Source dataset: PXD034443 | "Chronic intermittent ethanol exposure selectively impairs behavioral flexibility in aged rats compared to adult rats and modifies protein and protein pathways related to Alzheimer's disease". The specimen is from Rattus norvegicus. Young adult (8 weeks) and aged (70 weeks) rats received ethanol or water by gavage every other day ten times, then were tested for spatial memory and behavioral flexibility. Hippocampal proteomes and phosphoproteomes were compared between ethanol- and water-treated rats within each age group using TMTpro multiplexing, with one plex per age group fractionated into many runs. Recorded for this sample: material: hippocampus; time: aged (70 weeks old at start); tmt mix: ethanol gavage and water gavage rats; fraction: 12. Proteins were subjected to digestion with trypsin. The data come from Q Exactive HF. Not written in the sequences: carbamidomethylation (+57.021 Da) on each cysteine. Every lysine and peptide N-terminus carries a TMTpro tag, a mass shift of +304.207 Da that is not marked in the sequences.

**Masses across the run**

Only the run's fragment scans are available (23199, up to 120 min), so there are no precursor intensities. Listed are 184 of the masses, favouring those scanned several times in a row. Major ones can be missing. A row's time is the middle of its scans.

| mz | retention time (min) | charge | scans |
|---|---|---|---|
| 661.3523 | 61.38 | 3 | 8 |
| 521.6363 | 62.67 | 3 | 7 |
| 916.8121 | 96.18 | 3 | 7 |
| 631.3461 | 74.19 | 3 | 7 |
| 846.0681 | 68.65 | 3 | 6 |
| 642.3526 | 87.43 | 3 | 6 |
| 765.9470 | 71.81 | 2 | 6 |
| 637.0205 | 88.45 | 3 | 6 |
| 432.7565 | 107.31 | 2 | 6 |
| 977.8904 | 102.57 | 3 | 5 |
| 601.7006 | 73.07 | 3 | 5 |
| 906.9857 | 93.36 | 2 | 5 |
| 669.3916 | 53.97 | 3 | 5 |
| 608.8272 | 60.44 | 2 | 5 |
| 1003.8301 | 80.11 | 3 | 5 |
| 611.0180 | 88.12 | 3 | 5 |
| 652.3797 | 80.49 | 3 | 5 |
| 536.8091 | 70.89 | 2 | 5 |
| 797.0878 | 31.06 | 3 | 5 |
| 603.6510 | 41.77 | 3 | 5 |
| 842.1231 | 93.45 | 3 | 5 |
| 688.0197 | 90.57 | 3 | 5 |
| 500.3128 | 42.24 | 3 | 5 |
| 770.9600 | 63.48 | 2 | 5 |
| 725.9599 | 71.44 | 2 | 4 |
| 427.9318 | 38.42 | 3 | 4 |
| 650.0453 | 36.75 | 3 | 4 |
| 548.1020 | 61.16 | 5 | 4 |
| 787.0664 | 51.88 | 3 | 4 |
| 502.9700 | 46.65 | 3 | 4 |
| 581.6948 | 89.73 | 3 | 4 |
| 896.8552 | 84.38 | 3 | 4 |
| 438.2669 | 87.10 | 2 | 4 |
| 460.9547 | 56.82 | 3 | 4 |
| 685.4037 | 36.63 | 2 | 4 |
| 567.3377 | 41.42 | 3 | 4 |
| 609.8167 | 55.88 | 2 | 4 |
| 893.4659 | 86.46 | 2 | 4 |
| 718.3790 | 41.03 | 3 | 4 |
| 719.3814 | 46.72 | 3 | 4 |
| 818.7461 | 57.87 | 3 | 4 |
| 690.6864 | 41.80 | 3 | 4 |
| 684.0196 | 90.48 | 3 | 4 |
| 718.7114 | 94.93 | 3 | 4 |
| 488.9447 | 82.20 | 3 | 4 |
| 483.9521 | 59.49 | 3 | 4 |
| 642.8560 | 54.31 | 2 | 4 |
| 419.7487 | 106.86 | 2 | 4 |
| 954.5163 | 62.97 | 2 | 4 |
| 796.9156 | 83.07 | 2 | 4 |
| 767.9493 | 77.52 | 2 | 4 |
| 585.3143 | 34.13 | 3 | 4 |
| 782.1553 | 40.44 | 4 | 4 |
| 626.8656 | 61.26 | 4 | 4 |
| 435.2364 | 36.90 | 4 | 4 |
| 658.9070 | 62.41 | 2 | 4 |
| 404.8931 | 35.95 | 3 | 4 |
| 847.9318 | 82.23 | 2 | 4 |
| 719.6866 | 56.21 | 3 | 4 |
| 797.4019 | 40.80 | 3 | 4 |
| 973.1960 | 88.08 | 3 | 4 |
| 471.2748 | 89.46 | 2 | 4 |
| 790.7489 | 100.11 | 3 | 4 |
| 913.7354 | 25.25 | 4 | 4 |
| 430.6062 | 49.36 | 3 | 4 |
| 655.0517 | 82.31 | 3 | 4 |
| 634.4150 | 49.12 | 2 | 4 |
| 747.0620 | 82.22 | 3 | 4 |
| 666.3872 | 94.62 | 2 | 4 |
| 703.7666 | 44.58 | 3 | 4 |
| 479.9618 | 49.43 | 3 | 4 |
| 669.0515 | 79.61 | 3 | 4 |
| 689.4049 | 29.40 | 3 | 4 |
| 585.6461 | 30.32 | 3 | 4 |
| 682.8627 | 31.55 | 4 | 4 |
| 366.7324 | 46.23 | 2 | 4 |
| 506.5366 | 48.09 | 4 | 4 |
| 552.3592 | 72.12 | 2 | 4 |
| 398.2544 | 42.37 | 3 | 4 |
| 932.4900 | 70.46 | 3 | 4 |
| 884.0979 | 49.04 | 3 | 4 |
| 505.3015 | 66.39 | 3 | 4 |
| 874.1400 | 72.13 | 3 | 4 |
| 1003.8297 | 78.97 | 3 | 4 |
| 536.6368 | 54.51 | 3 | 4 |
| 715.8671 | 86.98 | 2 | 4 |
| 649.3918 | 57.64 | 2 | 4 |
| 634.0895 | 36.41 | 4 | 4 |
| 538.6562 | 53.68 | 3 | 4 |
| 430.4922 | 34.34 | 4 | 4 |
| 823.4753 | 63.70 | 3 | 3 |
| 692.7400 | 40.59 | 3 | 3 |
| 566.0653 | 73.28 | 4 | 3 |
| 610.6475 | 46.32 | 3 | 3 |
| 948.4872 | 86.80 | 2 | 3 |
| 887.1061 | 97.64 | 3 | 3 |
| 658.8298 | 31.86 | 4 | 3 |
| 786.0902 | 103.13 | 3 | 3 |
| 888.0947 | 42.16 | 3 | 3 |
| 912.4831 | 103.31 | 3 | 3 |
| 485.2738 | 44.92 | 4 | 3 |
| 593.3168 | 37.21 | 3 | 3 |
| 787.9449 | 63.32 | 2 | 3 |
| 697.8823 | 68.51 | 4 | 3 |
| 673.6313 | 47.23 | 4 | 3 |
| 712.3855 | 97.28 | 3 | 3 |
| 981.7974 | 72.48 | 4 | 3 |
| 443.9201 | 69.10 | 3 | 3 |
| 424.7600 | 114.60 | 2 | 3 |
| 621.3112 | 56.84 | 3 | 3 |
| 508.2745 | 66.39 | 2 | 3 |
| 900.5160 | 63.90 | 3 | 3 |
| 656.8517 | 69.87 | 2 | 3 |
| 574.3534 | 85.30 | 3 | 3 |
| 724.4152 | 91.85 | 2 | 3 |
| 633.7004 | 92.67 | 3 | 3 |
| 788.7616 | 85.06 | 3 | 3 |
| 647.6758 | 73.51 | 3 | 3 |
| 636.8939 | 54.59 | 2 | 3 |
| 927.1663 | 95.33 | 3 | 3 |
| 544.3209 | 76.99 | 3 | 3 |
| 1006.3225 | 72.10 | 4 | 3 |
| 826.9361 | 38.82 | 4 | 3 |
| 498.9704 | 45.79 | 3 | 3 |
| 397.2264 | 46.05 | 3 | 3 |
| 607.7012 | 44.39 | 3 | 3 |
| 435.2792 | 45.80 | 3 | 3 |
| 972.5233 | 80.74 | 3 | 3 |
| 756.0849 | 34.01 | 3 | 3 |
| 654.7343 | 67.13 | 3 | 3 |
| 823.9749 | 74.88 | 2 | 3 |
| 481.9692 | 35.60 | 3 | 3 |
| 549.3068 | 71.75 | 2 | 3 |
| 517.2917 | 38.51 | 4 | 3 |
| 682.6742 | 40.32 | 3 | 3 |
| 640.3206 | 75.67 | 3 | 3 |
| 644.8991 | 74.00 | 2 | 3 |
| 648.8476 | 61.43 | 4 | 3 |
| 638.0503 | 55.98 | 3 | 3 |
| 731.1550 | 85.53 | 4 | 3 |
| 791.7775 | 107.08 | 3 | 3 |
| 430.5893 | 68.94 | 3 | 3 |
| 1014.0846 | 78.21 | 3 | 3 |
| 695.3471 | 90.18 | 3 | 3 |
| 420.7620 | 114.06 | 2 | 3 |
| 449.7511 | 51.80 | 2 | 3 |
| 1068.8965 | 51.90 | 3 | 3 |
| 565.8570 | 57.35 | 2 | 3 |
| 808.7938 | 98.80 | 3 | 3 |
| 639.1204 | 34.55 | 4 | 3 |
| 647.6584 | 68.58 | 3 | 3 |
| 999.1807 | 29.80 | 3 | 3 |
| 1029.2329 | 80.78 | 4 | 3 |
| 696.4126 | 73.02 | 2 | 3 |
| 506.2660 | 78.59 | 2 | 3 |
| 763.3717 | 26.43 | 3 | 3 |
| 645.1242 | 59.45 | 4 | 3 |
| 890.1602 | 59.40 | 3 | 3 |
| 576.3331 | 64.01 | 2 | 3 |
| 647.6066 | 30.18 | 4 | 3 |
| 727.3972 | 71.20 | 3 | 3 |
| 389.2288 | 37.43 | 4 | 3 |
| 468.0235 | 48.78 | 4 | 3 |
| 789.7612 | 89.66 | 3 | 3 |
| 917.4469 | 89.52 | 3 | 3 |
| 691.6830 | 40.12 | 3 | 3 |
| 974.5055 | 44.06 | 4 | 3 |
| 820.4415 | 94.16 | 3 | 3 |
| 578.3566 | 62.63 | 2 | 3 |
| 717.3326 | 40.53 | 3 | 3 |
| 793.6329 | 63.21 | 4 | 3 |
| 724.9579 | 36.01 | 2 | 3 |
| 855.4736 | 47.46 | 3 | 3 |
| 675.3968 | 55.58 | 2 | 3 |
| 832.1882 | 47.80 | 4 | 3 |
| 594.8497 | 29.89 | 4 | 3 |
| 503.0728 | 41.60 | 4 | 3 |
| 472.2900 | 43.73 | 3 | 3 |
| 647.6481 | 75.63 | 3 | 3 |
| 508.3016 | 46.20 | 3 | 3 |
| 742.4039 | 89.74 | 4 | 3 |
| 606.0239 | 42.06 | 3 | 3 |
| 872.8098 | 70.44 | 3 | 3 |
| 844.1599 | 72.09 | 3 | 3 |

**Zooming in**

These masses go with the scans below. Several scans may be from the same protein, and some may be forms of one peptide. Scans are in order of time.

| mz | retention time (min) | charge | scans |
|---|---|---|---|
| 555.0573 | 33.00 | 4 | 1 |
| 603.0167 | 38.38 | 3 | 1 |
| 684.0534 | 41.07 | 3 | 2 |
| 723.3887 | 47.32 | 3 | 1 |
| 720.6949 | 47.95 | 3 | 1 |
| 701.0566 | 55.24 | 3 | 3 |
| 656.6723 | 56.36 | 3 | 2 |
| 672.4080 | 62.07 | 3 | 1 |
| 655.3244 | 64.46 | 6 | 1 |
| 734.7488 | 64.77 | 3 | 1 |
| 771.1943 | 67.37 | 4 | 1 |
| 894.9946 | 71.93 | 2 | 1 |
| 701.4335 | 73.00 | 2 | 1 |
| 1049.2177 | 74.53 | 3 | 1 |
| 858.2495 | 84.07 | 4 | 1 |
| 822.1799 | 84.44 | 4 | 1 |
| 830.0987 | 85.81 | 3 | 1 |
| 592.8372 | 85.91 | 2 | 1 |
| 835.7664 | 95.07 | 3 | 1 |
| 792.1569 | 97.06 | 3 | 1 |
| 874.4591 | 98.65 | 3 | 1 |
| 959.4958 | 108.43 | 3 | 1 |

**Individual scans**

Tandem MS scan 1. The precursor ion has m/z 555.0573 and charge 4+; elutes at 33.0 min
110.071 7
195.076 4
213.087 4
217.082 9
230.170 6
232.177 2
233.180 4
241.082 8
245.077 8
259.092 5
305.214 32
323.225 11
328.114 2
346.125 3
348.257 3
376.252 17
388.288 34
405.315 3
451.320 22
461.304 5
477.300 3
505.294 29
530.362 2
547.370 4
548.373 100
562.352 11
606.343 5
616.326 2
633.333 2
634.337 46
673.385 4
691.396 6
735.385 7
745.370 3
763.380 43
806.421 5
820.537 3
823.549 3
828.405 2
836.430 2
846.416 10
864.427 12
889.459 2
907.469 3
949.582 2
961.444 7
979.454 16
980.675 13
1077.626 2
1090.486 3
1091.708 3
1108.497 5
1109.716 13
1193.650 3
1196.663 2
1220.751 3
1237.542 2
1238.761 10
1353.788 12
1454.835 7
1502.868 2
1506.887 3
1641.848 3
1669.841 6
Fragment annotation: {"451.320": "y1 +K", "548.373": "y2 +P", "980.675": "y3 +K", "1109.716": "y4 +E", "1238.761": "y5 +E", "1353.788": "y6 +D", "1454.835": "y7 +T", "376.252": "b1 +A", "505.294": "b2 +E", "634.337": "b3 +E", "763.380": "b4 +E", "864.427": "b5 +T", "979.454": "b6 +D", "1108.497": "b7 +E", "1237.542": "b8 +E", "1669.841": "b9 +K", "530.362": "y2-H2O", "1091.708": "y4-H2O", "1220.751": "y5-H2O", "616.326": "b3-H2O", "745.370": "b4-H2O", "846.416": "b5-H2O", "961.444": "b6-H2O", "1090.486": "b7-H2O", "348.257": "a1", "477.300": "a2", "606.343": "a3", "735.385": "a4", "836.430": "a5", "1641.848": "a9", "217.082": "int TD", "241.082": "int EE-H2O", "245.077": "int DE", "259.092": "int EE", "328.114": "int ETD-H2O", "346.125": "int ETD", "562.352": "int EK", "673.385": "int EEK-H2O", "691.396": "int EEK", "806.421": "int DEEK", "305.214": "cleaved tag"}
Interpretation: AEEETDEEKPK
Match confidence: 0.99
Not ruled out: none
From: Ubiquitin carboxyl-terminal hydrolase 25 (Usp25, A0A8I5ZPF8)

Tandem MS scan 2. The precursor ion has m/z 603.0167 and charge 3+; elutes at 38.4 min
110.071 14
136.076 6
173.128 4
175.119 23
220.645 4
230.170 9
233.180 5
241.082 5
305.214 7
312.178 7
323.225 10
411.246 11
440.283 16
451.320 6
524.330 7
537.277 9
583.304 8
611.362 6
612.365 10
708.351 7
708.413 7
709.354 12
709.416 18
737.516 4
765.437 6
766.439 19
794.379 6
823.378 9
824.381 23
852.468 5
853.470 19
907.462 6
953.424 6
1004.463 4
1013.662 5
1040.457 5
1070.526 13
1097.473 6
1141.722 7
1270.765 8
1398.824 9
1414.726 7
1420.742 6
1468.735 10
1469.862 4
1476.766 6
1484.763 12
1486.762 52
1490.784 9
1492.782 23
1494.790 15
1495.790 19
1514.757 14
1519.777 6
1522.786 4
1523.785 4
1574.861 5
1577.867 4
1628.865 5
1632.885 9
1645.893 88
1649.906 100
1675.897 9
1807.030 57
Fragment annotation: {"175.119": "y1 +R", "537.277": "y4 +QAY", "794.379": "y6 +QE", "907.462": "y7 +L", "1070.526": "y8 +Y", "737.516": "b1 +K", "1013.662": "b3 +YL", "1141.722": "b4 +Q", "1270.765": "b5 +E", "1398.824": "b6 +Q", "1469.862": "b7 +A", "1807.030": "precursor", "136.076": "immonium Y", "305.214": "cleaved tag"}
Interpretation: KYLQEQAYR
Match confidence: 0.90
Not ruled out: none
From: Capping protein regulator and myosin 1 linker 1 (Carmil1, A0A8I6A2B1)

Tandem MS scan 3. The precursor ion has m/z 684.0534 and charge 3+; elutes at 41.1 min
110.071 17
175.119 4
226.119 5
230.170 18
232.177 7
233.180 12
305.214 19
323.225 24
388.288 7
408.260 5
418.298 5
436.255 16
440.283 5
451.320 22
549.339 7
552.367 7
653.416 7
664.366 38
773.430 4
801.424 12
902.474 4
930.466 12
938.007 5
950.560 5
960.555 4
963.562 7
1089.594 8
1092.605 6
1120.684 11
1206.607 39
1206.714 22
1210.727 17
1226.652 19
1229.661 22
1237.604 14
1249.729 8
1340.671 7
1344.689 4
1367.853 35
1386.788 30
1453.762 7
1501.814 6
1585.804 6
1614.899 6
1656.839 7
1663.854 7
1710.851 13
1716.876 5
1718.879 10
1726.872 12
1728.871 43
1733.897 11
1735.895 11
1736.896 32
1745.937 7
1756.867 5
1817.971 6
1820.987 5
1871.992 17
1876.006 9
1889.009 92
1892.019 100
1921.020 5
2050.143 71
Fragment annotation: none
Interpretation: unassigned

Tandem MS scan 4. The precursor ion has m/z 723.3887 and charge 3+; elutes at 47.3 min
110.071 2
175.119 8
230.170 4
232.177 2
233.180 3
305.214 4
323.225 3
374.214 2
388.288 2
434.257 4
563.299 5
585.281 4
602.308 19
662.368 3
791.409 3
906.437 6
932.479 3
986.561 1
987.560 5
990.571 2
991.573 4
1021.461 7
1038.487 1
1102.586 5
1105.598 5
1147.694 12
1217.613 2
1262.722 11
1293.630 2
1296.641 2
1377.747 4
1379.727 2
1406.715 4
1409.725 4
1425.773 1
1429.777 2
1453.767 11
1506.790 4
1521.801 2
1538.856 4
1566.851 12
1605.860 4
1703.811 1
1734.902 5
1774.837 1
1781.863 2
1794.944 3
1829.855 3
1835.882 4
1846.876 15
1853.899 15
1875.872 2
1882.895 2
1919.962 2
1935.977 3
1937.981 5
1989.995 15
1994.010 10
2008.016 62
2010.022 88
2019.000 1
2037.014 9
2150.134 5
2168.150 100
Fragment annotation: {"175.119": "y1 +R", "374.214": "y3 +AQ", "602.308": "y5 +PM", "1147.694": "y7 +KI", "1262.722": "y8 +D", "1377.747": "y9 +D", "1506.790": "y10 +E", "1605.860": "y11 +V", "1734.902": "y12 +E", "434.257": "b1 +E", "563.299": "b2 +E", "662.368": "b3 +V", "791.409": "b4 +E", "906.437": "b5 +D", "1021.461": "b6 +D", "1453.767": "b7 +K", "1566.851": "b8 +I", "1794.944": "b10 +PM", "585.281": "y5-NH3", "1425.773": "a7", "1538.856": "a8", "2168.150": "precursor", "305.214": "cleaved tag"}
Interpretation: EEVEDDKIPMAQR
Match confidence: 0.99
Not ruled out: none
From: C-Jun-amino-terminal kinase-interacting protein 3 (Mapk8ip3, E9PSK7)

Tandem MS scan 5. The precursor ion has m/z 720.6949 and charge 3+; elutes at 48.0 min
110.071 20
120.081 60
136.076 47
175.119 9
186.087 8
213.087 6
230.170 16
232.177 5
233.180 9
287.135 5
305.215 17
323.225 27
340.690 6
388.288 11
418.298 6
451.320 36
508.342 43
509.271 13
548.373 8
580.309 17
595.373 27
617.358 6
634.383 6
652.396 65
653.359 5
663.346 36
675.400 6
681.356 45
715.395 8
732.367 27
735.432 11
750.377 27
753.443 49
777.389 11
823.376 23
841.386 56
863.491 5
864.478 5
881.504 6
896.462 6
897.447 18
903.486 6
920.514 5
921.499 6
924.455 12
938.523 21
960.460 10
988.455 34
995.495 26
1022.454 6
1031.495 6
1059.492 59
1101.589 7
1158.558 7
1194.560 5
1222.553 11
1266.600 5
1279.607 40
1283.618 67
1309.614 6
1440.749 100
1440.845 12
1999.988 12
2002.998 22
Fragment annotation: {"451.320": "y1 +K", "508.342": "y2 +G", "595.373": "y3 +S", "652.396": "y4 +G", "753.443": "y5 +T", "881.504": "y6 +Q", "938.523": "y7 +G", "1101.589": "y8 +Y", "509.271": "b2 +GM(+15.99)", "580.309": "b3 +A", "681.356": "b4 +T", "841.386": "b5 +C", "988.455": "b6 +F", "1059.492": "b7 +A", "1222.553": "b8 +Y", "634.383": "y4-H2O", "735.432": "y5-H2O", "863.491": "y6-H2O", "864.478": "y6-NH3", "920.514": "y7-H2O", "921.499": "y7-NH3", "617.358": "b4-CH4SO", "663.346": "b4-H2O", "777.389": "b5-CH4SO", "823.376": "b5-H2O", "924.455": "b6-CH4SO", "995.495": "b7-CH4SO", "1158.558": "b8-CH4SO", "653.359": "a4", "960.460": "a6", "1031.495": "a7", "1194.560": "a8", "186.087": "int GQ", "287.135": "int GQT", "120.081": "immonium F", "136.076": "immonium Y", "305.215": "cleaved tag"}
Interpretation: GM(+15.99)ATCFAYGQTGSGK
Match confidence: 0.99
Not ruled out: none
From: Kinesin-like protein KIF2A (Kif2a, Q9WV63) (or a close relative)

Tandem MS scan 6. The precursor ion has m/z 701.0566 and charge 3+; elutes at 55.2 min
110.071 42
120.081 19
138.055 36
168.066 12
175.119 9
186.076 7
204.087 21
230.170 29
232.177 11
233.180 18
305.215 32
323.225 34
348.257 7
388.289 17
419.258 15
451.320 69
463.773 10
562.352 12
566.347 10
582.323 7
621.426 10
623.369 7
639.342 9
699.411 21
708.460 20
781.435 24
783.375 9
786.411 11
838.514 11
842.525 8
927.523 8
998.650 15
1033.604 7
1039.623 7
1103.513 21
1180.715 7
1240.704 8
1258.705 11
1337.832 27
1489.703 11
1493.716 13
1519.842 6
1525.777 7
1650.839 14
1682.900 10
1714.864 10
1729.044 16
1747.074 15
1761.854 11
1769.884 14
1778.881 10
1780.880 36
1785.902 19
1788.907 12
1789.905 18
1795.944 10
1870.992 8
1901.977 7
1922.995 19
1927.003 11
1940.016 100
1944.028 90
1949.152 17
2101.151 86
Fragment annotation: {"451.320": "y1 +K", "566.347": "y2 +D", "998.650": "y3 +K", "1519.842": "y7", "1682.900": "y8 +Y", "419.258": "b1 +N", "582.323": "b2 +Y", "639.342": "b3 +G", "786.411": "b4 +F", "1103.513": "b6 +W(+15.99)D", "1650.839": "b8 +KD", "2101.151": "precursor", "120.081": "immonium F", "305.215": "cleaved tag"}
Interpretation: NYGFW(+15.99)DKDK
Match confidence: 0.75
Not ruled out: none
From: Hyaluronan and proteoglycan link protein 1 (Hapln1, P03994), if the peptide is right

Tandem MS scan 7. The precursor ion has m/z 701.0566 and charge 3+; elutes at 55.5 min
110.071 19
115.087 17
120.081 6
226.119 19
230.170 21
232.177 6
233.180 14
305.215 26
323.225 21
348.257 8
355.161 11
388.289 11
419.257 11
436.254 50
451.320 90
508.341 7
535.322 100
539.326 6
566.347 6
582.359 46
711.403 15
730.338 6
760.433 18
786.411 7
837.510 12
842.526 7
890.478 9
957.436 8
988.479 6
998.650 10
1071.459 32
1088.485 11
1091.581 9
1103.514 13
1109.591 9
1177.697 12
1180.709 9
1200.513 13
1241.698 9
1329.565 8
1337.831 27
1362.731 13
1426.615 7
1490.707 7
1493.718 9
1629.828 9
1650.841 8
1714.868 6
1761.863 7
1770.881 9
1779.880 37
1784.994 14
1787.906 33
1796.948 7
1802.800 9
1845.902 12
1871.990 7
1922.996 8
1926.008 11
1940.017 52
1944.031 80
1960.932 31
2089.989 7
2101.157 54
Fragment annotation: {"451.320": "y1 +K", "566.347": "y2 +D", "998.650": "y3 +K", "419.257": "b1 +N", "786.411": "b4 +YGF", "988.479": "b5 +W(+15.99)", "1103.514": "b6 +D", "1650.841": "b8 +KD", "2101.157": "precursor", "120.081": "immonium F", "305.215": "cleaved tag"}
Interpretation: NYGFW(+15.99)DKDK
Match confidence: 0.40
Not ruled out: none
From: Hyaluronan and proteoglycan link protein 1 (Hapln1, P03994), if the peptide is right

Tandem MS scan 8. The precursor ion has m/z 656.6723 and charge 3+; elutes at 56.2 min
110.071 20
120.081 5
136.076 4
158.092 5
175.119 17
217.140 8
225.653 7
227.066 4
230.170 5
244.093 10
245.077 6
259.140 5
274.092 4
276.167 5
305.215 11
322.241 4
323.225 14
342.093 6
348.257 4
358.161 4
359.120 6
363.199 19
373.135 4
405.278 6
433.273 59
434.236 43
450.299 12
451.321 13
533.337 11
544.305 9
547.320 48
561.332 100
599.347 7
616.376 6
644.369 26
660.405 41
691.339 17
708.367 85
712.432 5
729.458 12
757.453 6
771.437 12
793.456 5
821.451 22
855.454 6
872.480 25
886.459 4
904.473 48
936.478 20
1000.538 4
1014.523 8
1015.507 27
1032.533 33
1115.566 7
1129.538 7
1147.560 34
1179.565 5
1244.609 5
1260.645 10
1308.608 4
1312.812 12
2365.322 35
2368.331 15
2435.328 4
Fragment annotation: {"175.119": "y1 +R", "276.167": "y2 +T", "363.199": "y3 +S", "434.236": "y4 +A", "547.320": "y5 +L", "660.405": "y6 +L", "904.473": "y8 +DE", "1032.533": "y9 +Q", "1147.560": "y10 +D", "1260.645": "y11 +L", "433.273": "b1 +Q", "561.332": "b2 +Q", "708.367": "b3 +M(+15.99)", "821.451": "b4 +L", "936.478": "b5 +D", "1179.565": "b7 +QD", "1308.608": "b8 +E", "158.092": "y1-NH3", "259.140": "y2-NH3", "771.437": "y7-H2O", "886.459": "y8-H2O", "1014.523": "y9-H2O", "1015.507": "y9-NH3", "544.305": "b2-NH3", "644.369": "b3-CH4SO", "691.339": "b3-NH3", "757.453": "b4-CH4SO", "872.480": "b5-CH4SO", "1000.538": "b6-CH4SO", "1115.566": "b7-CH4SO", "1244.609": "b8-CH4SO", "405.278": "a1", "533.337": "a2", "793.456": "a4", "227.066": "int DE-H2O", "244.093": "int DQ", "245.077": "int DE", "358.161": "int DEL", "359.120": "int DQD", "373.135": "int QDE", "305.215": "cleaved tag"}
Interpretation: QQM(+15.99)LDQDELLASTR
Match confidence: 0.99
Not ruled out: none
From: Kinesin heavy chain isoform 5C (Kif5c, P56536)

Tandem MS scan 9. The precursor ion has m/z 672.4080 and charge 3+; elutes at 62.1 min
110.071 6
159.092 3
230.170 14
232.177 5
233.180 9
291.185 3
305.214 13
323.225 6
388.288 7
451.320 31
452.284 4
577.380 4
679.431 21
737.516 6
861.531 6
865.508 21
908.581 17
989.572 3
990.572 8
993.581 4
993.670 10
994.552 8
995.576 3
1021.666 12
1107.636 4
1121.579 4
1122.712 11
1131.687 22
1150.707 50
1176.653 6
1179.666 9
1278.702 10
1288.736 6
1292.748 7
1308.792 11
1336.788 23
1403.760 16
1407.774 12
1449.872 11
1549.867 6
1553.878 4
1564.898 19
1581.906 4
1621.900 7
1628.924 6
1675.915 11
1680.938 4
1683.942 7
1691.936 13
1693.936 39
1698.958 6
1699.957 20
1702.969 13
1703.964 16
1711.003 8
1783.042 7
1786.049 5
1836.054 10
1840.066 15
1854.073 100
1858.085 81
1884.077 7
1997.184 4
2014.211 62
Fragment annotation: {"451.320": "y1 +K", "679.431": "y3 +LD", "865.508": "y4 +W", "994.552": "y5 +E", "1107.636": "y6 +L", "1278.702": "y8 +GN", "737.516": "b1 +K", "908.581": "b3 +GN", "1021.666": "b4 +L", "1150.707": "b5 +E", "1336.788": "b6 +W", "1449.872": "b7 +L", "1564.898": "b8 +D", "993.670": "a4", "1122.712": "a5", "1308.792": "a6", "159.092": "immonium W", "305.214": "cleaved tag"}
Interpretation: KGNLEWLDK
Match confidence: 0.99
Not ruled out: none
From: Vacuolar protein-sorting-associated protein 25 (Vps25, P0C0A1)

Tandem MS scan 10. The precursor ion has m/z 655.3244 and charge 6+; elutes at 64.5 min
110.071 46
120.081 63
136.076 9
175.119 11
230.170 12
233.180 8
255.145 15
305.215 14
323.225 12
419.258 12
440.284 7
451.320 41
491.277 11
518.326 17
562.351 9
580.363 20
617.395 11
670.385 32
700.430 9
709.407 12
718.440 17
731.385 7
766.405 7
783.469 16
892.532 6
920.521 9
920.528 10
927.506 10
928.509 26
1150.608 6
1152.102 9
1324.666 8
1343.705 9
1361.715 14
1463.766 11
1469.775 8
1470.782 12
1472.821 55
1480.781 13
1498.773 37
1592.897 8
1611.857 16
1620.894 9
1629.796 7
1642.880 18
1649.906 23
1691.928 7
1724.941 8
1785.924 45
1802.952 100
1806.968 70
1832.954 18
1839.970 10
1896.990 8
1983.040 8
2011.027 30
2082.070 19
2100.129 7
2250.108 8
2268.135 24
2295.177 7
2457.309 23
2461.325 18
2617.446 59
Fragment annotation: {"451.320": "y1 +K", "580.363": "y2 +E", "709.407": "y3 +E", "670.385": "b3 +HID", "783.469": "b4 +I", "920.528": "b5 +H", "1361.715": "b9", "1498.773": "b10 +H", "1611.857": "b11 +I", "1724.941": "b12 +L", "1839.970": "b13 +D", "1896.990": "b14 +G", "2011.027": "b15 +N", "2082.070": "b16 +A", "2268.135": "b18 +AD", "562.351": "y2-H2O", "1343.705": "b9-H2O", "2250.108": "b18-H2O", "892.532": "a5", "1470.782": "a10", "1983.040": "a15", "110.071": "immonium H", "120.081": "immonium F", "305.215": "cleaved tag"}
Interpretation: HIDIHPENTHILDGNAADLQAECDSFEEK
Match confidence: 0.99
Not ruled out: none
From: Glucosamine-6-phosphate isomerase (Gnpda1, A0A8I6AB87)
Probable co-eluting peptide: ADFQLRPVPSGFAPR [z=3] - y1 175.119, b2 491.277, y7 731.385, b4 766.405, y9 927.506, b11 1472.821

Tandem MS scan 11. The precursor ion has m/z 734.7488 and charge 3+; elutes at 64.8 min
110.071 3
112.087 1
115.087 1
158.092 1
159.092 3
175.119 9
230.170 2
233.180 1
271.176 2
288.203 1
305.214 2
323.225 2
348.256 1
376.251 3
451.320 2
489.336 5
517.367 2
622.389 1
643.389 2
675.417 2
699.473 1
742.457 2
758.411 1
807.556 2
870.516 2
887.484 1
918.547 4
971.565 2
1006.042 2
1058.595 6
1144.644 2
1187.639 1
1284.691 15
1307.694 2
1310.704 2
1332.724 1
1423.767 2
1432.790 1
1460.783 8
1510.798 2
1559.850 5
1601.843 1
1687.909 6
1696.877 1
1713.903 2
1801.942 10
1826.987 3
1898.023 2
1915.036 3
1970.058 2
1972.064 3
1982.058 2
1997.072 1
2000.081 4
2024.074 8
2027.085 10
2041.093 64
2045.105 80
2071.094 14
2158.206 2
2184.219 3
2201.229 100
Fragment annotation: {"175.119": "y1 +R", "288.203": "y2 +L", "643.389": "y5 +QNI", "742.457": "y6 +V", "870.516": "y7 +Q", "971.565": "y8 +T", "1058.595": "y9 +S", "1187.639": "y10 +E", "1284.691": "y11 +P", "1713.903": "y14 +WSR", "1826.987": "y15 +I", "376.251": "b1 +A", "489.336": "b2 +I", "675.417": "b3 +W", "918.547": "b5 +SR", "1144.644": "b7 +PE", "1332.724": "b9 +ST", "1460.783": "b10 +Q", "1559.850": "b11 +V", "1687.909": "b12 +Q", "1801.942": "b13 +N", "1915.036": "b14 +I", "158.092": "y1-NH3", "271.176": "y2-NH3", "1423.767": "y12-NH3", "1510.798": "y13-NH3", "1696.877": "y14-NH3", "1898.023": "b14-NH3", "1006.042": "b15-NH3++", "348.256": "a1", "1432.790": "a10", "112.087": "immonium R-NH3", "159.092": "immonium W", "305.214": "cleaved tag"}
Interpretation: AIWSRPESTQVQNILR
Match confidence: 0.99
Not ruled out: none
From: Geranylgeranyl pyrophosphate synthase (Ggps1, Q6F596)

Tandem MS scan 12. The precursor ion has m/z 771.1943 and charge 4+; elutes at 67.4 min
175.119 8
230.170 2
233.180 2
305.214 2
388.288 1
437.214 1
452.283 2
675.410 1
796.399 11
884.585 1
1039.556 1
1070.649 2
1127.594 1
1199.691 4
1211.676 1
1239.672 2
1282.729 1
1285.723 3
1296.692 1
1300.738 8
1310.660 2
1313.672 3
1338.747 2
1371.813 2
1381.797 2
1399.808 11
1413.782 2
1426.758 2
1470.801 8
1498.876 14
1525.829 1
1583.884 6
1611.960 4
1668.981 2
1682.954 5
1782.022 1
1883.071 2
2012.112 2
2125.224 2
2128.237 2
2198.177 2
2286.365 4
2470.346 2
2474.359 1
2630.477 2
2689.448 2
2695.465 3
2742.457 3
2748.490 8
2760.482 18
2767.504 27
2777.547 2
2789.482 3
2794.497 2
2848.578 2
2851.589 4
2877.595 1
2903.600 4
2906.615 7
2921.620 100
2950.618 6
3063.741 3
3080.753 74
Fragment annotation: {"175.119": "y1 +R", "437.214": "y3 +FD", "796.399": "y6 +PYV", "1285.723": "y8 +GK", "1413.782": "y9 +Q", "1470.801": "y10 +G", "1583.884": "y11 +I", "1682.954": "y12 +V", "1782.022": "y13 +V", "1883.071": "y14 +T", "2012.112": "y15 +E", "2198.177": "y17 +GE", "2630.477": "y18 +K", "452.283": "b1 +F", "884.585": "b2 +K", "1070.649": "b4 +GE", "1199.691": "b5 +E", "1300.738": "b6 +T", "1399.808": "b7 +V", "1498.876": "b8 +V", "1611.960": "b9 +I", "1668.981": "b10 +G", "2286.365": "b13 +QGK", "1211.676": "y7-NH3", "1282.729": "b6-H2O", "1381.797": "b7-H2O", "1371.813": "a7", "675.410": "int GQGK", "305.214": "cleaved tag"}
Interpretation: FKGEETVVIGQGKPYVFDR
Match confidence: 0.99
Not ruled out: none
From: Kinesin heavy chain isoform 5C (Kif5c, P56536)

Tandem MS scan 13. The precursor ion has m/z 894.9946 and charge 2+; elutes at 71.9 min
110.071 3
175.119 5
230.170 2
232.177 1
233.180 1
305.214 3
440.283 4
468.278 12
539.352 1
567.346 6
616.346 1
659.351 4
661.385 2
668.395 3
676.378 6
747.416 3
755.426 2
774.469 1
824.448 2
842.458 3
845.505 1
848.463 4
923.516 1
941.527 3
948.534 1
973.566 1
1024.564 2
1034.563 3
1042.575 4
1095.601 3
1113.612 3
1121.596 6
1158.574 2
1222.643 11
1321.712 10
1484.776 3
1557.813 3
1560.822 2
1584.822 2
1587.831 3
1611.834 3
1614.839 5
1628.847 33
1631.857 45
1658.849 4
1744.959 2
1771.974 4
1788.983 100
Fragment annotation: {"175.119": "y1 +R", "676.378": "y6", "747.416": "y7 +A", "848.463": "y8 +T", "1034.563": "y10 +SV", "1121.596": "y11 +S", "1222.643": "y12 +T", "1321.712": "y13 +V", "468.278": "b1 +Y", "567.346": "b2 +V", "668.395": "b3 +T", "755.426": "b4 +S", "842.458": "b5 +S", "941.527": "b6 +V", "1042.575": "b7 +T", "1113.612": "b8 +A", "659.351": "y6-NH3", "824.448": "b5-H2O", "923.516": "b6-H2O", "1024.564": "b7-H2O", "1095.601": "b8-H2O", "440.283": "a1", "539.352": "a2", "1788.983": "precursor", "305.214": "cleaved tag"}
Interpretation: YVTSSVTAPGSFLR
Match confidence: 0.99
Not ruled out: none
From: Inactive hydroxysteroid dehydrogenase-like protein 1 (Hsdl1, Q4V8B7)

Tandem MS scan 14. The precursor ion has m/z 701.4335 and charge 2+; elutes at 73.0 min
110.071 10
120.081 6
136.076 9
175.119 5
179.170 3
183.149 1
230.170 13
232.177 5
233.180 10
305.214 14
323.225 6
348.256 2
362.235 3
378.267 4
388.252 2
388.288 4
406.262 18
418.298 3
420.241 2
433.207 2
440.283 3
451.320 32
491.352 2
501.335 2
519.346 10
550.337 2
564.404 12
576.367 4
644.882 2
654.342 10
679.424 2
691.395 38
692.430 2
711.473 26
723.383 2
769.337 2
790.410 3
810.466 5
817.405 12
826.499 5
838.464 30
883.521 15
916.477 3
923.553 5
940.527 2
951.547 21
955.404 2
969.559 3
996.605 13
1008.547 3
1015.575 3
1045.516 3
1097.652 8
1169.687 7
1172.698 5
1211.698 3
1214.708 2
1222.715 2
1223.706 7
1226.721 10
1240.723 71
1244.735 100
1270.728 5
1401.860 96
Fragment annotation: {"451.320": "y1 +K", "564.404": "y2 +I", "711.473": "y3 +F", "826.499": "y4 +D", "883.521": "y5 +G", "996.605": "y6 +L", "406.262": "b1 +T", "519.346": "b2 +L", "576.367": "b3 +G", "691.395": "b4 +D", "838.464": "b5 +F", "951.547": "b6 +I", "501.335": "b2-H2O", "378.267": "a1", "491.352": "a2", "810.466": "a5", "923.553": "a6", "692.430": "precursor-H2O++", "1401.860": "precursor", "433.207": "int LGDF", "120.081": "immonium F", "305.214": "cleaved tag"}
Interpretation: TLGDFIK
Match confidence: 0.80
Not ruled out: TIGDFLK, 0.15
From: Noelin-2 (Olfm2, Q568Y7) (or a close relative)

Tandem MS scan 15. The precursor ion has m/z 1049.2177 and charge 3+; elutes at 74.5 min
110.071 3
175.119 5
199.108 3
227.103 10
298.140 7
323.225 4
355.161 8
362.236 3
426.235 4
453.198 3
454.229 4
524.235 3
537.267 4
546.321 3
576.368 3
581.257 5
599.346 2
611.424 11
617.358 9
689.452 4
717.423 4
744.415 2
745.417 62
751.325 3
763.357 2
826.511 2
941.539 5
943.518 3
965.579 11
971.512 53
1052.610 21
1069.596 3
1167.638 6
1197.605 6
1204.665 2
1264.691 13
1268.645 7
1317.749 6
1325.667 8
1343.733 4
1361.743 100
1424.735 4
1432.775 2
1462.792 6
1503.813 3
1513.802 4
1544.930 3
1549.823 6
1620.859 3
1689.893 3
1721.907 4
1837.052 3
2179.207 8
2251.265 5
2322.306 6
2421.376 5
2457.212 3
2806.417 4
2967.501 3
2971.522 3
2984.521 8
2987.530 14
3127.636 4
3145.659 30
Fragment annotation: {"175.119": "y1 +R", "611.424": "y5", "965.579": "y8 +PQE", "1052.610": "y9 +S", "1167.638": "y10 +D", "1264.691": "y11 +P", "1361.743": "y12 +P", "1462.792": "y13 +T", "1549.823": "y14 +S", "1620.859": "y15 +A", "1721.907": "y16 +T", "362.236": "b1 +G", "546.321": "b3 +PS", "617.358": "b4 +A", "745.417": "b5 +Q", "971.512": "b7 +PE", "1197.605": "b9 +PE", "1268.645": "b10 +A", "1325.667": "b11 +G", "1424.735": "b12 +V", "2971.522": "b27", "1343.733": "y12-H2O", "599.346": "b4-H2O", "717.423": "a5", "943.518": "a7", "199.108": "int TP", "227.103": "int PE", "298.140": "int PEA", "355.161": "int QPE", "453.198": "int PEPE", "454.229": "int PEAGV", "524.235": "int PEPEA", "581.257": "int PEPEAG"}
Interpretation: GPSAQPEPEAGVTASTPPDSPQEPLLLR
Match confidence: 0.99
Not ruled out: none
From: Transmembrane and ubiquitin-like domain-containing protein 1 (Tmub1, Q53AQ4)

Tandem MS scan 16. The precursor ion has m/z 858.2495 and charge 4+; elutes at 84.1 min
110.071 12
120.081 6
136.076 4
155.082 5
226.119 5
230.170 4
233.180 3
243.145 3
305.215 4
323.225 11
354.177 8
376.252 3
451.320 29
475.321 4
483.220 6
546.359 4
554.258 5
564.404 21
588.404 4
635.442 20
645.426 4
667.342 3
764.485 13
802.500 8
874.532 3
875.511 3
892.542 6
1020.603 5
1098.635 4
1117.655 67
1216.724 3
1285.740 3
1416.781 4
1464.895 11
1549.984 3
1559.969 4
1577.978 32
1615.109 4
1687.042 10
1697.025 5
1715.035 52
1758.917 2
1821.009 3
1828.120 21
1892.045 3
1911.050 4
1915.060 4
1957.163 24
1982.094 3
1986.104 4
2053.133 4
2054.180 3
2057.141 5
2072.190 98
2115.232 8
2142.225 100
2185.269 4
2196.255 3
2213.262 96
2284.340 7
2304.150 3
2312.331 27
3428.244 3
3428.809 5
Fragment annotation: none
Interpretation: not identified

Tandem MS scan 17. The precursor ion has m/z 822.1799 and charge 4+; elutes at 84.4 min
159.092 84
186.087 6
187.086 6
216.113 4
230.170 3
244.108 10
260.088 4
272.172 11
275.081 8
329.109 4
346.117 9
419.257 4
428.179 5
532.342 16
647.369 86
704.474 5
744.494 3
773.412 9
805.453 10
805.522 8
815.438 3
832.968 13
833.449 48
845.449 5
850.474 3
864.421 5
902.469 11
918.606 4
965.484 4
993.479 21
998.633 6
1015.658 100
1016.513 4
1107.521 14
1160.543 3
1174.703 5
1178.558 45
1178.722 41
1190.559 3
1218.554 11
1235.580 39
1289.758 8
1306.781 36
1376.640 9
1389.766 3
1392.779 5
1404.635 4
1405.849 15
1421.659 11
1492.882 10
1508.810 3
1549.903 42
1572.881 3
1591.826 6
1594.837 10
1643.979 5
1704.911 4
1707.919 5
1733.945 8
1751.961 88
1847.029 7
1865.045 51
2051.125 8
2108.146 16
Fragment annotation: {"272.172": "y2 +PR", "704.474": "y3 +K", "805.522": "y4 +T", "918.606": "y5 +I", "1015.658": "y6 +P", "1178.722": "y7 +Y", "1306.781": "y8 +Q", "1405.849": "y9 +V", "1492.882": "y10 +S", "1549.903": "y11 +G", "832.968": "y12++ +D", "1751.961": "y13 +S", "1865.045": "y14 +L", "2051.125": "y15 +W", "2108.146": "y16 +G", "419.257": "b2 +GG", "532.342": "b3 +L", "647.369": "b4 +D", "833.449": "b5 +W", "993.479": "b6 +C", "1107.521": "b7 +N", "1178.558": "b8 +A", "1235.580": "b9 +G", "1421.659": "b10 +W", "998.633": "y6-NH3", "1289.758": "y8-NH3", "1733.945": "y13-H2O", "1847.029": "y14-H2O", "815.438": "b5-H2O", "1160.543": "b8-H2O", "1218.554": "b9-NH3", "1404.635": "b10-NH3", "805.453": "a5", "965.484": "a6", "186.087": "int NA", "216.113": "int GW-CO", "244.108": "int GW", "260.088": "int SDG", "275.081": "int CN", "346.117": "int CNA", "744.494": "int PITK", "159.092": "immonium W"}
Interpretation: GGLDWCNAGWLSDGSVQYPITKPR
Match confidence: 0.99
Not ruled out: none
From: Hyaluronan and proteoglycan link protein 1 (Hapln1, P03994)

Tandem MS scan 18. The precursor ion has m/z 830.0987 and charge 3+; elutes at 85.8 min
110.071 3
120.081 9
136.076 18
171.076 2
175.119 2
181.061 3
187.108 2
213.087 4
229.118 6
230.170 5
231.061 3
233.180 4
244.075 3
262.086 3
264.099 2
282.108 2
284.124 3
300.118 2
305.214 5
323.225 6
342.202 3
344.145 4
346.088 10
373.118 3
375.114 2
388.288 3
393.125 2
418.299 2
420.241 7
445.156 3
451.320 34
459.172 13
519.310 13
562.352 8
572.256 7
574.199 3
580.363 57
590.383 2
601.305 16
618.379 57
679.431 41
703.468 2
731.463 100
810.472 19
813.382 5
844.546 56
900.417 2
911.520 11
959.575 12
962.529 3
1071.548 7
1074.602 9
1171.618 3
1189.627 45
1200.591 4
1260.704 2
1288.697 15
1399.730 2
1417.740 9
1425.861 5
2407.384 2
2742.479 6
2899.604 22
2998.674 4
Fragment annotation: {"451.320": "y1 +K", "580.363": "y2 +E", "679.431": "y3 +V", "810.472": "y4 +M", "911.520": "y5 +T", "1071.548": "y6 +C", "1200.591": "y7 +E", "420.241": "b1 +D", "519.310": "b2 +V", "618.379": "b3 +V", "731.463": "b4 +L", "844.546": "b5 +I", "959.575": "b6 +D", "1074.602": "b7 +D", "1189.627": "b8 +D", "1288.697": "b9 +V", "1417.740": "b10 +E", "562.352": "y2-H2O", "1171.618": "b8-H2O", "1399.730": "b10-H2O", "590.383": "a3", "703.468": "a4", "1260.704": "a9", "229.118": "int ID", "231.061": "int DD", "244.075": "int CT-H2O", "262.086": "int CT", "342.202": "int LID", "344.145": "int IDD", "346.088": "int DDD", "375.114": "int CTM-H2O", "393.125": "int CTM", "445.156": "int DDDV", "459.172": "int IDDD", "305.214": "cleaved tag"}
Interpretation: DVVLIDDDVECTMVEK
Match confidence: 0.99
Not ruled out: none
From: Protein kinase C delta type (Prkcd, P09215)

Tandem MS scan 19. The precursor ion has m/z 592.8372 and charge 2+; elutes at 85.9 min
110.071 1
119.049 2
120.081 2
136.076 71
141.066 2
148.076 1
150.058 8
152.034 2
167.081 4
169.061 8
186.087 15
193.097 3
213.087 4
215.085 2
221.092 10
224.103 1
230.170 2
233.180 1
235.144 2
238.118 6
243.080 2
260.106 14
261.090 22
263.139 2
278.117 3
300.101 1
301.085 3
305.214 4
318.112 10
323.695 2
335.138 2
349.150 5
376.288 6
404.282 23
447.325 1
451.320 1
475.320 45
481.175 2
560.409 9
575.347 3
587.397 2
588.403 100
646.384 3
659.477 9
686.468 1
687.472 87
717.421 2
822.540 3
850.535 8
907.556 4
Fragment annotation: none
Interpretation: no confident match

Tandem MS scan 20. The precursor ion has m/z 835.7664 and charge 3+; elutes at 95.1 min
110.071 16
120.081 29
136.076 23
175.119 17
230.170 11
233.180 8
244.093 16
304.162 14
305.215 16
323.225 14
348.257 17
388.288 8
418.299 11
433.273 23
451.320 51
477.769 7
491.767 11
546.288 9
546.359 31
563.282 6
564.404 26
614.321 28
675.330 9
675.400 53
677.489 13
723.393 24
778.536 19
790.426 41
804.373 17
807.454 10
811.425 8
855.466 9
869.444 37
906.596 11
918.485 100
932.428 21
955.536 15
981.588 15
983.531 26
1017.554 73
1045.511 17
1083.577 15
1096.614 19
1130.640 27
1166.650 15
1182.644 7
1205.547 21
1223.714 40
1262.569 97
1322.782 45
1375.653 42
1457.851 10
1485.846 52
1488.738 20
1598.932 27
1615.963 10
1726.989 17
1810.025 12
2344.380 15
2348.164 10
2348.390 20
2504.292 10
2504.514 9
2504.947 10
Fragment annotation: {"175.119": "y1 +R", "304.162": "y2 +E", "546.288": "y4 +LE", "675.330": "y5 +E", "804.373": "y6 +E", "932.428": "y7 +Q", "1045.511": "y8 +L", "1205.547": "y9 +C", "1262.569": "y10 +G", "1375.653": "y11 +I", "1488.738": "y12 +L", "433.273": "b1 +Q", "546.359": "b2 +L", "675.400": "b3 +E", "790.426": "b4 +D", "918.485": "b5 +Q", "1017.554": "b6 +V", "1130.640": "b7 +L", "244.093": "int DQ", "305.215": "cleaved tag"}
Interpretation: QLEDQVLIGCLQEELEER
Match confidence: 0.99
Not ruled out: none
From: Golgin subfamily A member 4 (Golga4, Q5U4E6)

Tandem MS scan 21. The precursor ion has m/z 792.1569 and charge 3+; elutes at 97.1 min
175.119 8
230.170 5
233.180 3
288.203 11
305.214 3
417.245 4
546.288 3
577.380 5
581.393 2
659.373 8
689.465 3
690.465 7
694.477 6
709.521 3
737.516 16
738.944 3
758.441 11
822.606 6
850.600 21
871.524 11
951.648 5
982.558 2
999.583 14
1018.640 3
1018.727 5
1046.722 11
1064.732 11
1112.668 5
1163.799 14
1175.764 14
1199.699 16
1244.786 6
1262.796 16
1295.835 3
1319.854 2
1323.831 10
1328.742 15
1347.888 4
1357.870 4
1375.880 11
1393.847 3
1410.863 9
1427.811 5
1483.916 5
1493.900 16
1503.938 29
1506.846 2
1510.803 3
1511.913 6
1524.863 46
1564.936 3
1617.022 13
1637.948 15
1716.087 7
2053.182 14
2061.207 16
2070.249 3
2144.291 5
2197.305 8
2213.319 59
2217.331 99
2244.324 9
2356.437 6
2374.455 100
Fragment annotation: {"175.119": "y1 +R", "288.203": "y2 +L", "417.245": "y3 +E", "546.288": "y4 +E", "659.373": "y5 +L", "758.441": "y6 +V", "871.524": "y7 +I", "999.583": "y8 +Q", "1112.668": "y9 +I", "1199.699": "y10 +S", "1328.742": "y11 +E", "1427.811": "y12 +V", "1524.863": "y13 +P", "1637.948": "y14 +L", "737.516": "b1 +K", "850.600": "b2 +L", "1046.722": "b4 +PV", "1175.764": "b5 +E", "1262.796": "b6 +S", "1375.880": "b7 +I", "1503.938": "b8 +Q", "1617.022": "b9 +I", "1716.087": "b10 +V", "982.558": "y8-NH3", "1506.846": "y13-H2O", "1244.786": "b6-H2O", "1357.870": "b7-H2O", "2070.249": "b13-NH3", "709.521": "a1", "822.606": "a2", "1018.727": "a4", "1347.888": "a7", "2374.455": "precursor", "305.214": "cleaved tag"}
Interpretation: KLPVESIQIVLEELR
Match confidence: 0.99
Not ruled out: none
From: Vacuolar protein-sorting-associated protein 25 (Vps25, P0C0A1)

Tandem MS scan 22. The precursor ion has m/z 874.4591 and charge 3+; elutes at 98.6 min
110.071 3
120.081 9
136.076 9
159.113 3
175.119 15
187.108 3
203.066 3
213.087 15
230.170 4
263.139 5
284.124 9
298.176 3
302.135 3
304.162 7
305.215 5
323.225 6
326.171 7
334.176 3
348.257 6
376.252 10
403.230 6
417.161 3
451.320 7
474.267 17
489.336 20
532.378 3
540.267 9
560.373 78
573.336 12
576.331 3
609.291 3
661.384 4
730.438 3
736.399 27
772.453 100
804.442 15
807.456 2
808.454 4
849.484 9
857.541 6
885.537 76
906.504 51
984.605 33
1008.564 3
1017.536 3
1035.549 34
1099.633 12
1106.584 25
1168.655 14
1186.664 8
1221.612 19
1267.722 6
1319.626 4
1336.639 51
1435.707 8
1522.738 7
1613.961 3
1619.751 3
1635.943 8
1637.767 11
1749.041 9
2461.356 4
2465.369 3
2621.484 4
Fragment annotation: {"175.119": "y1 +R", "304.162": "y2 +E", "403.230": "y3 +V", "474.267": "y4 +A", "573.336": "y5 +V", "736.399": "y6 +Y", "849.484": "y7 +L", "906.504": "y8 +G", "1035.549": "y9 +E", "1106.584": "y10 +A", "1221.612": "y11 +D", "1336.639": "y12 +D", "1435.707": "y13 +V", "1522.738": "y14 +S", "1637.767": "y15 +D", "376.252": "b1 +A", "489.336": "b2 +L", "560.373": "b3 +A", "772.453": "b5 +PD", "885.537": "b6 +L", "984.605": "b7 +V", "1099.633": "b8 +D", "1186.664": "b9 +S", "1017.536": "y9-H2O", "1619.751": "y15-H2O", "1168.655": "b9-H2O", "1267.722": "b10-H2O", "348.257": "a1", "532.378": "a3", "857.541": "a6", "159.113": "int SV-CO", "187.108": "int SV", "203.066": "int DS", "213.087": "int PD", "263.139": "int YV", "284.124": "int APD", "302.135": "int VDS", "326.171": "int PDL", "334.176": "int GLY", "417.161": "int DSVD", "540.267": "int PDLVD", "136.076": "immonium Y", "305.215": "cleaved tag"}
Interpretation: ALAPDLVDSVDDAEGLYVAVER
Match confidence: 0.99
Not ruled out: none
From: Beclin 1-associated autophagy-related key regulator (Atg14, D4A4K3)

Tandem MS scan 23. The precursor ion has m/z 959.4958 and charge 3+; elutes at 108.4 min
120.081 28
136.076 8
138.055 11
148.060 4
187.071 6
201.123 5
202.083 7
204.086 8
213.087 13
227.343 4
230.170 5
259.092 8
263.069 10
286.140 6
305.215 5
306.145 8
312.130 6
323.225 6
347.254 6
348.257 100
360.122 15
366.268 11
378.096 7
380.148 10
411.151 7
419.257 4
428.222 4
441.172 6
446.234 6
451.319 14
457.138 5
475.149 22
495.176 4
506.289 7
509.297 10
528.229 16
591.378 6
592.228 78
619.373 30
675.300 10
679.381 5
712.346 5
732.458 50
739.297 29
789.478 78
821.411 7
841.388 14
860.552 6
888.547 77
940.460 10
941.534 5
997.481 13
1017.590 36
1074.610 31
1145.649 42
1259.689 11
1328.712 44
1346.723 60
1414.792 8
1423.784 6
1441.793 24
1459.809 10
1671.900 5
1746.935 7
Fragment annotation: {"380.148": "y3 +M(+15.99)DV", "495.176": "y4 +D", "592.228": "y5 +P", "739.297": "y6 +F", "419.257": "b1 +N", "506.289": "b2 +S", "619.373": "b3 +L", "732.458": "b4 +L", "789.478": "b5 +G", "888.547": "b6 +V", "1017.590": "b7 +E", "1074.610": "b8 +G", "1145.649": "b9 +A", "1259.689": "b10 +N", "1346.723": "b11 +S", "1459.809": "b12 +I", "528.229": "y5-CH4SO", "675.300": "y6-CH4SO", "1328.712": "b11-H2O", "1441.793": "b12-H2O", "1746.935": "b15-H2O", "591.378": "a3", "860.552": "a6", "187.071": "int EG", "201.123": "int SL", "202.083": "int NS", "213.087": "int PD", "263.069": "int DM(+15.99)", "286.140": "int GVE", "306.145": "int FTG", "360.122": "int PDM(+15.99)", "378.096": "int DM(+15.99)D", "475.149": "int PDM(+15.99)D", "120.081": "immonium F", "305.215": "cleaved tag"}
Interpretation: NSLLGVEGANSIFTGFLLFPDM(+15.99)DV
Match confidence: 0.99
Not ruled out: none
From: Complement C1q subcomponent subunit B (C1qb, P31721)

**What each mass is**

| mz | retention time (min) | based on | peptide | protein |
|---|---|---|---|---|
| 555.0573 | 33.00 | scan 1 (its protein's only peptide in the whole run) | AEEETDEEKPK | Usp25 (rests on one peptide) |
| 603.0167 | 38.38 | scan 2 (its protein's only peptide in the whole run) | KYLQEQAYR | Carmil1 (rests on one peptide) |
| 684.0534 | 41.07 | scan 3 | no label | - |
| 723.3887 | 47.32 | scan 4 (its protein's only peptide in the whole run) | EEVEDDKIPMAQR | Mapk8ip3 (rests on one peptide) |
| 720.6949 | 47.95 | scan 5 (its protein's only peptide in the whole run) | GM(+15.99)ATCFAYGQTGSGK | Kif2a (or a close relative) (rests on one peptide) |
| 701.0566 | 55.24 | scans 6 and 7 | NYGFW(+15.99)DKDK (uncertain) | Hapln1, if the peptide is right |
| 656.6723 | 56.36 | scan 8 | QQM(+15.99)LDQDELLASTR | Kif5c |
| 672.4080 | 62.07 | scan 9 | KGNLEWLDK | Vps25 |
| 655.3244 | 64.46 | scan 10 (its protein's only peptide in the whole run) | HIDIHPENTHILDGNAADLQAECDSFEEK | Gnpda1 (rests on one peptide) |
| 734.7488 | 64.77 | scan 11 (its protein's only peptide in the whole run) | AIWSRPESTQVQNILR | Ggps1 (rests on one peptide) |
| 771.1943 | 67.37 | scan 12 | FKGEETVVIGQGKPYVFDR | Kif5c |
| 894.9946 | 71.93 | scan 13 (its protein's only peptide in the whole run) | YVTSSVTAPGSFLR | Hsdl1 (rests on one peptide) |
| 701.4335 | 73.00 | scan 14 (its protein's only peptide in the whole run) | TLGDFIK (I or L uncertain) | Olfm2 (or a close relative) (rests on one peptide) |
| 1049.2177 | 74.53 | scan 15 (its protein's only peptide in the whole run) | GPSAQPEPEAGVTASTPPDSPQEPLLLR | Tmub1 (rests on one peptide) |
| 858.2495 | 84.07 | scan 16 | no label | - |
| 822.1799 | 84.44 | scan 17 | GGLDWCNAGWLSDGSVQYPITKPR | Hapln1 |
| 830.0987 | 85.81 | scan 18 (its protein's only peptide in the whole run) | DVVLIDDDVECTMVEK | Prkcd (rests on one peptide) |
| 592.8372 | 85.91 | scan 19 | no label | - |
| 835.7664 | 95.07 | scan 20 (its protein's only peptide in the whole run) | QLEDQVLIGCLQEELEER | Golga4 (rests on one peptide) |
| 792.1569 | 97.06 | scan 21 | KLPVESIQIVLEELR | Vps25 |
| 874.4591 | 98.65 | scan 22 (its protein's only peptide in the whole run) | ALAPDLVDSVDDAEGLYVAVER | Atg14 (rests on one peptide) |
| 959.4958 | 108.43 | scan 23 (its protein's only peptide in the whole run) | NSLLGVEGANSIFTGFLLFPDM(+15.99)DV | C1qb (rests on one peptide) |

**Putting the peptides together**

- Scans 8 and 12: 2 peptides of Kinesin heavy chain isoform 5C (Kif5c, P56536). These scans cover residues 33-51 and 446-459 of its 955 residues.
- Scans 9 and 21: 2 peptides of Vacuolar protein-sorting-associated protein 25 (Vps25, P0C0A1). These scans cover residues 68-82 and 84-92 of its 176 residues.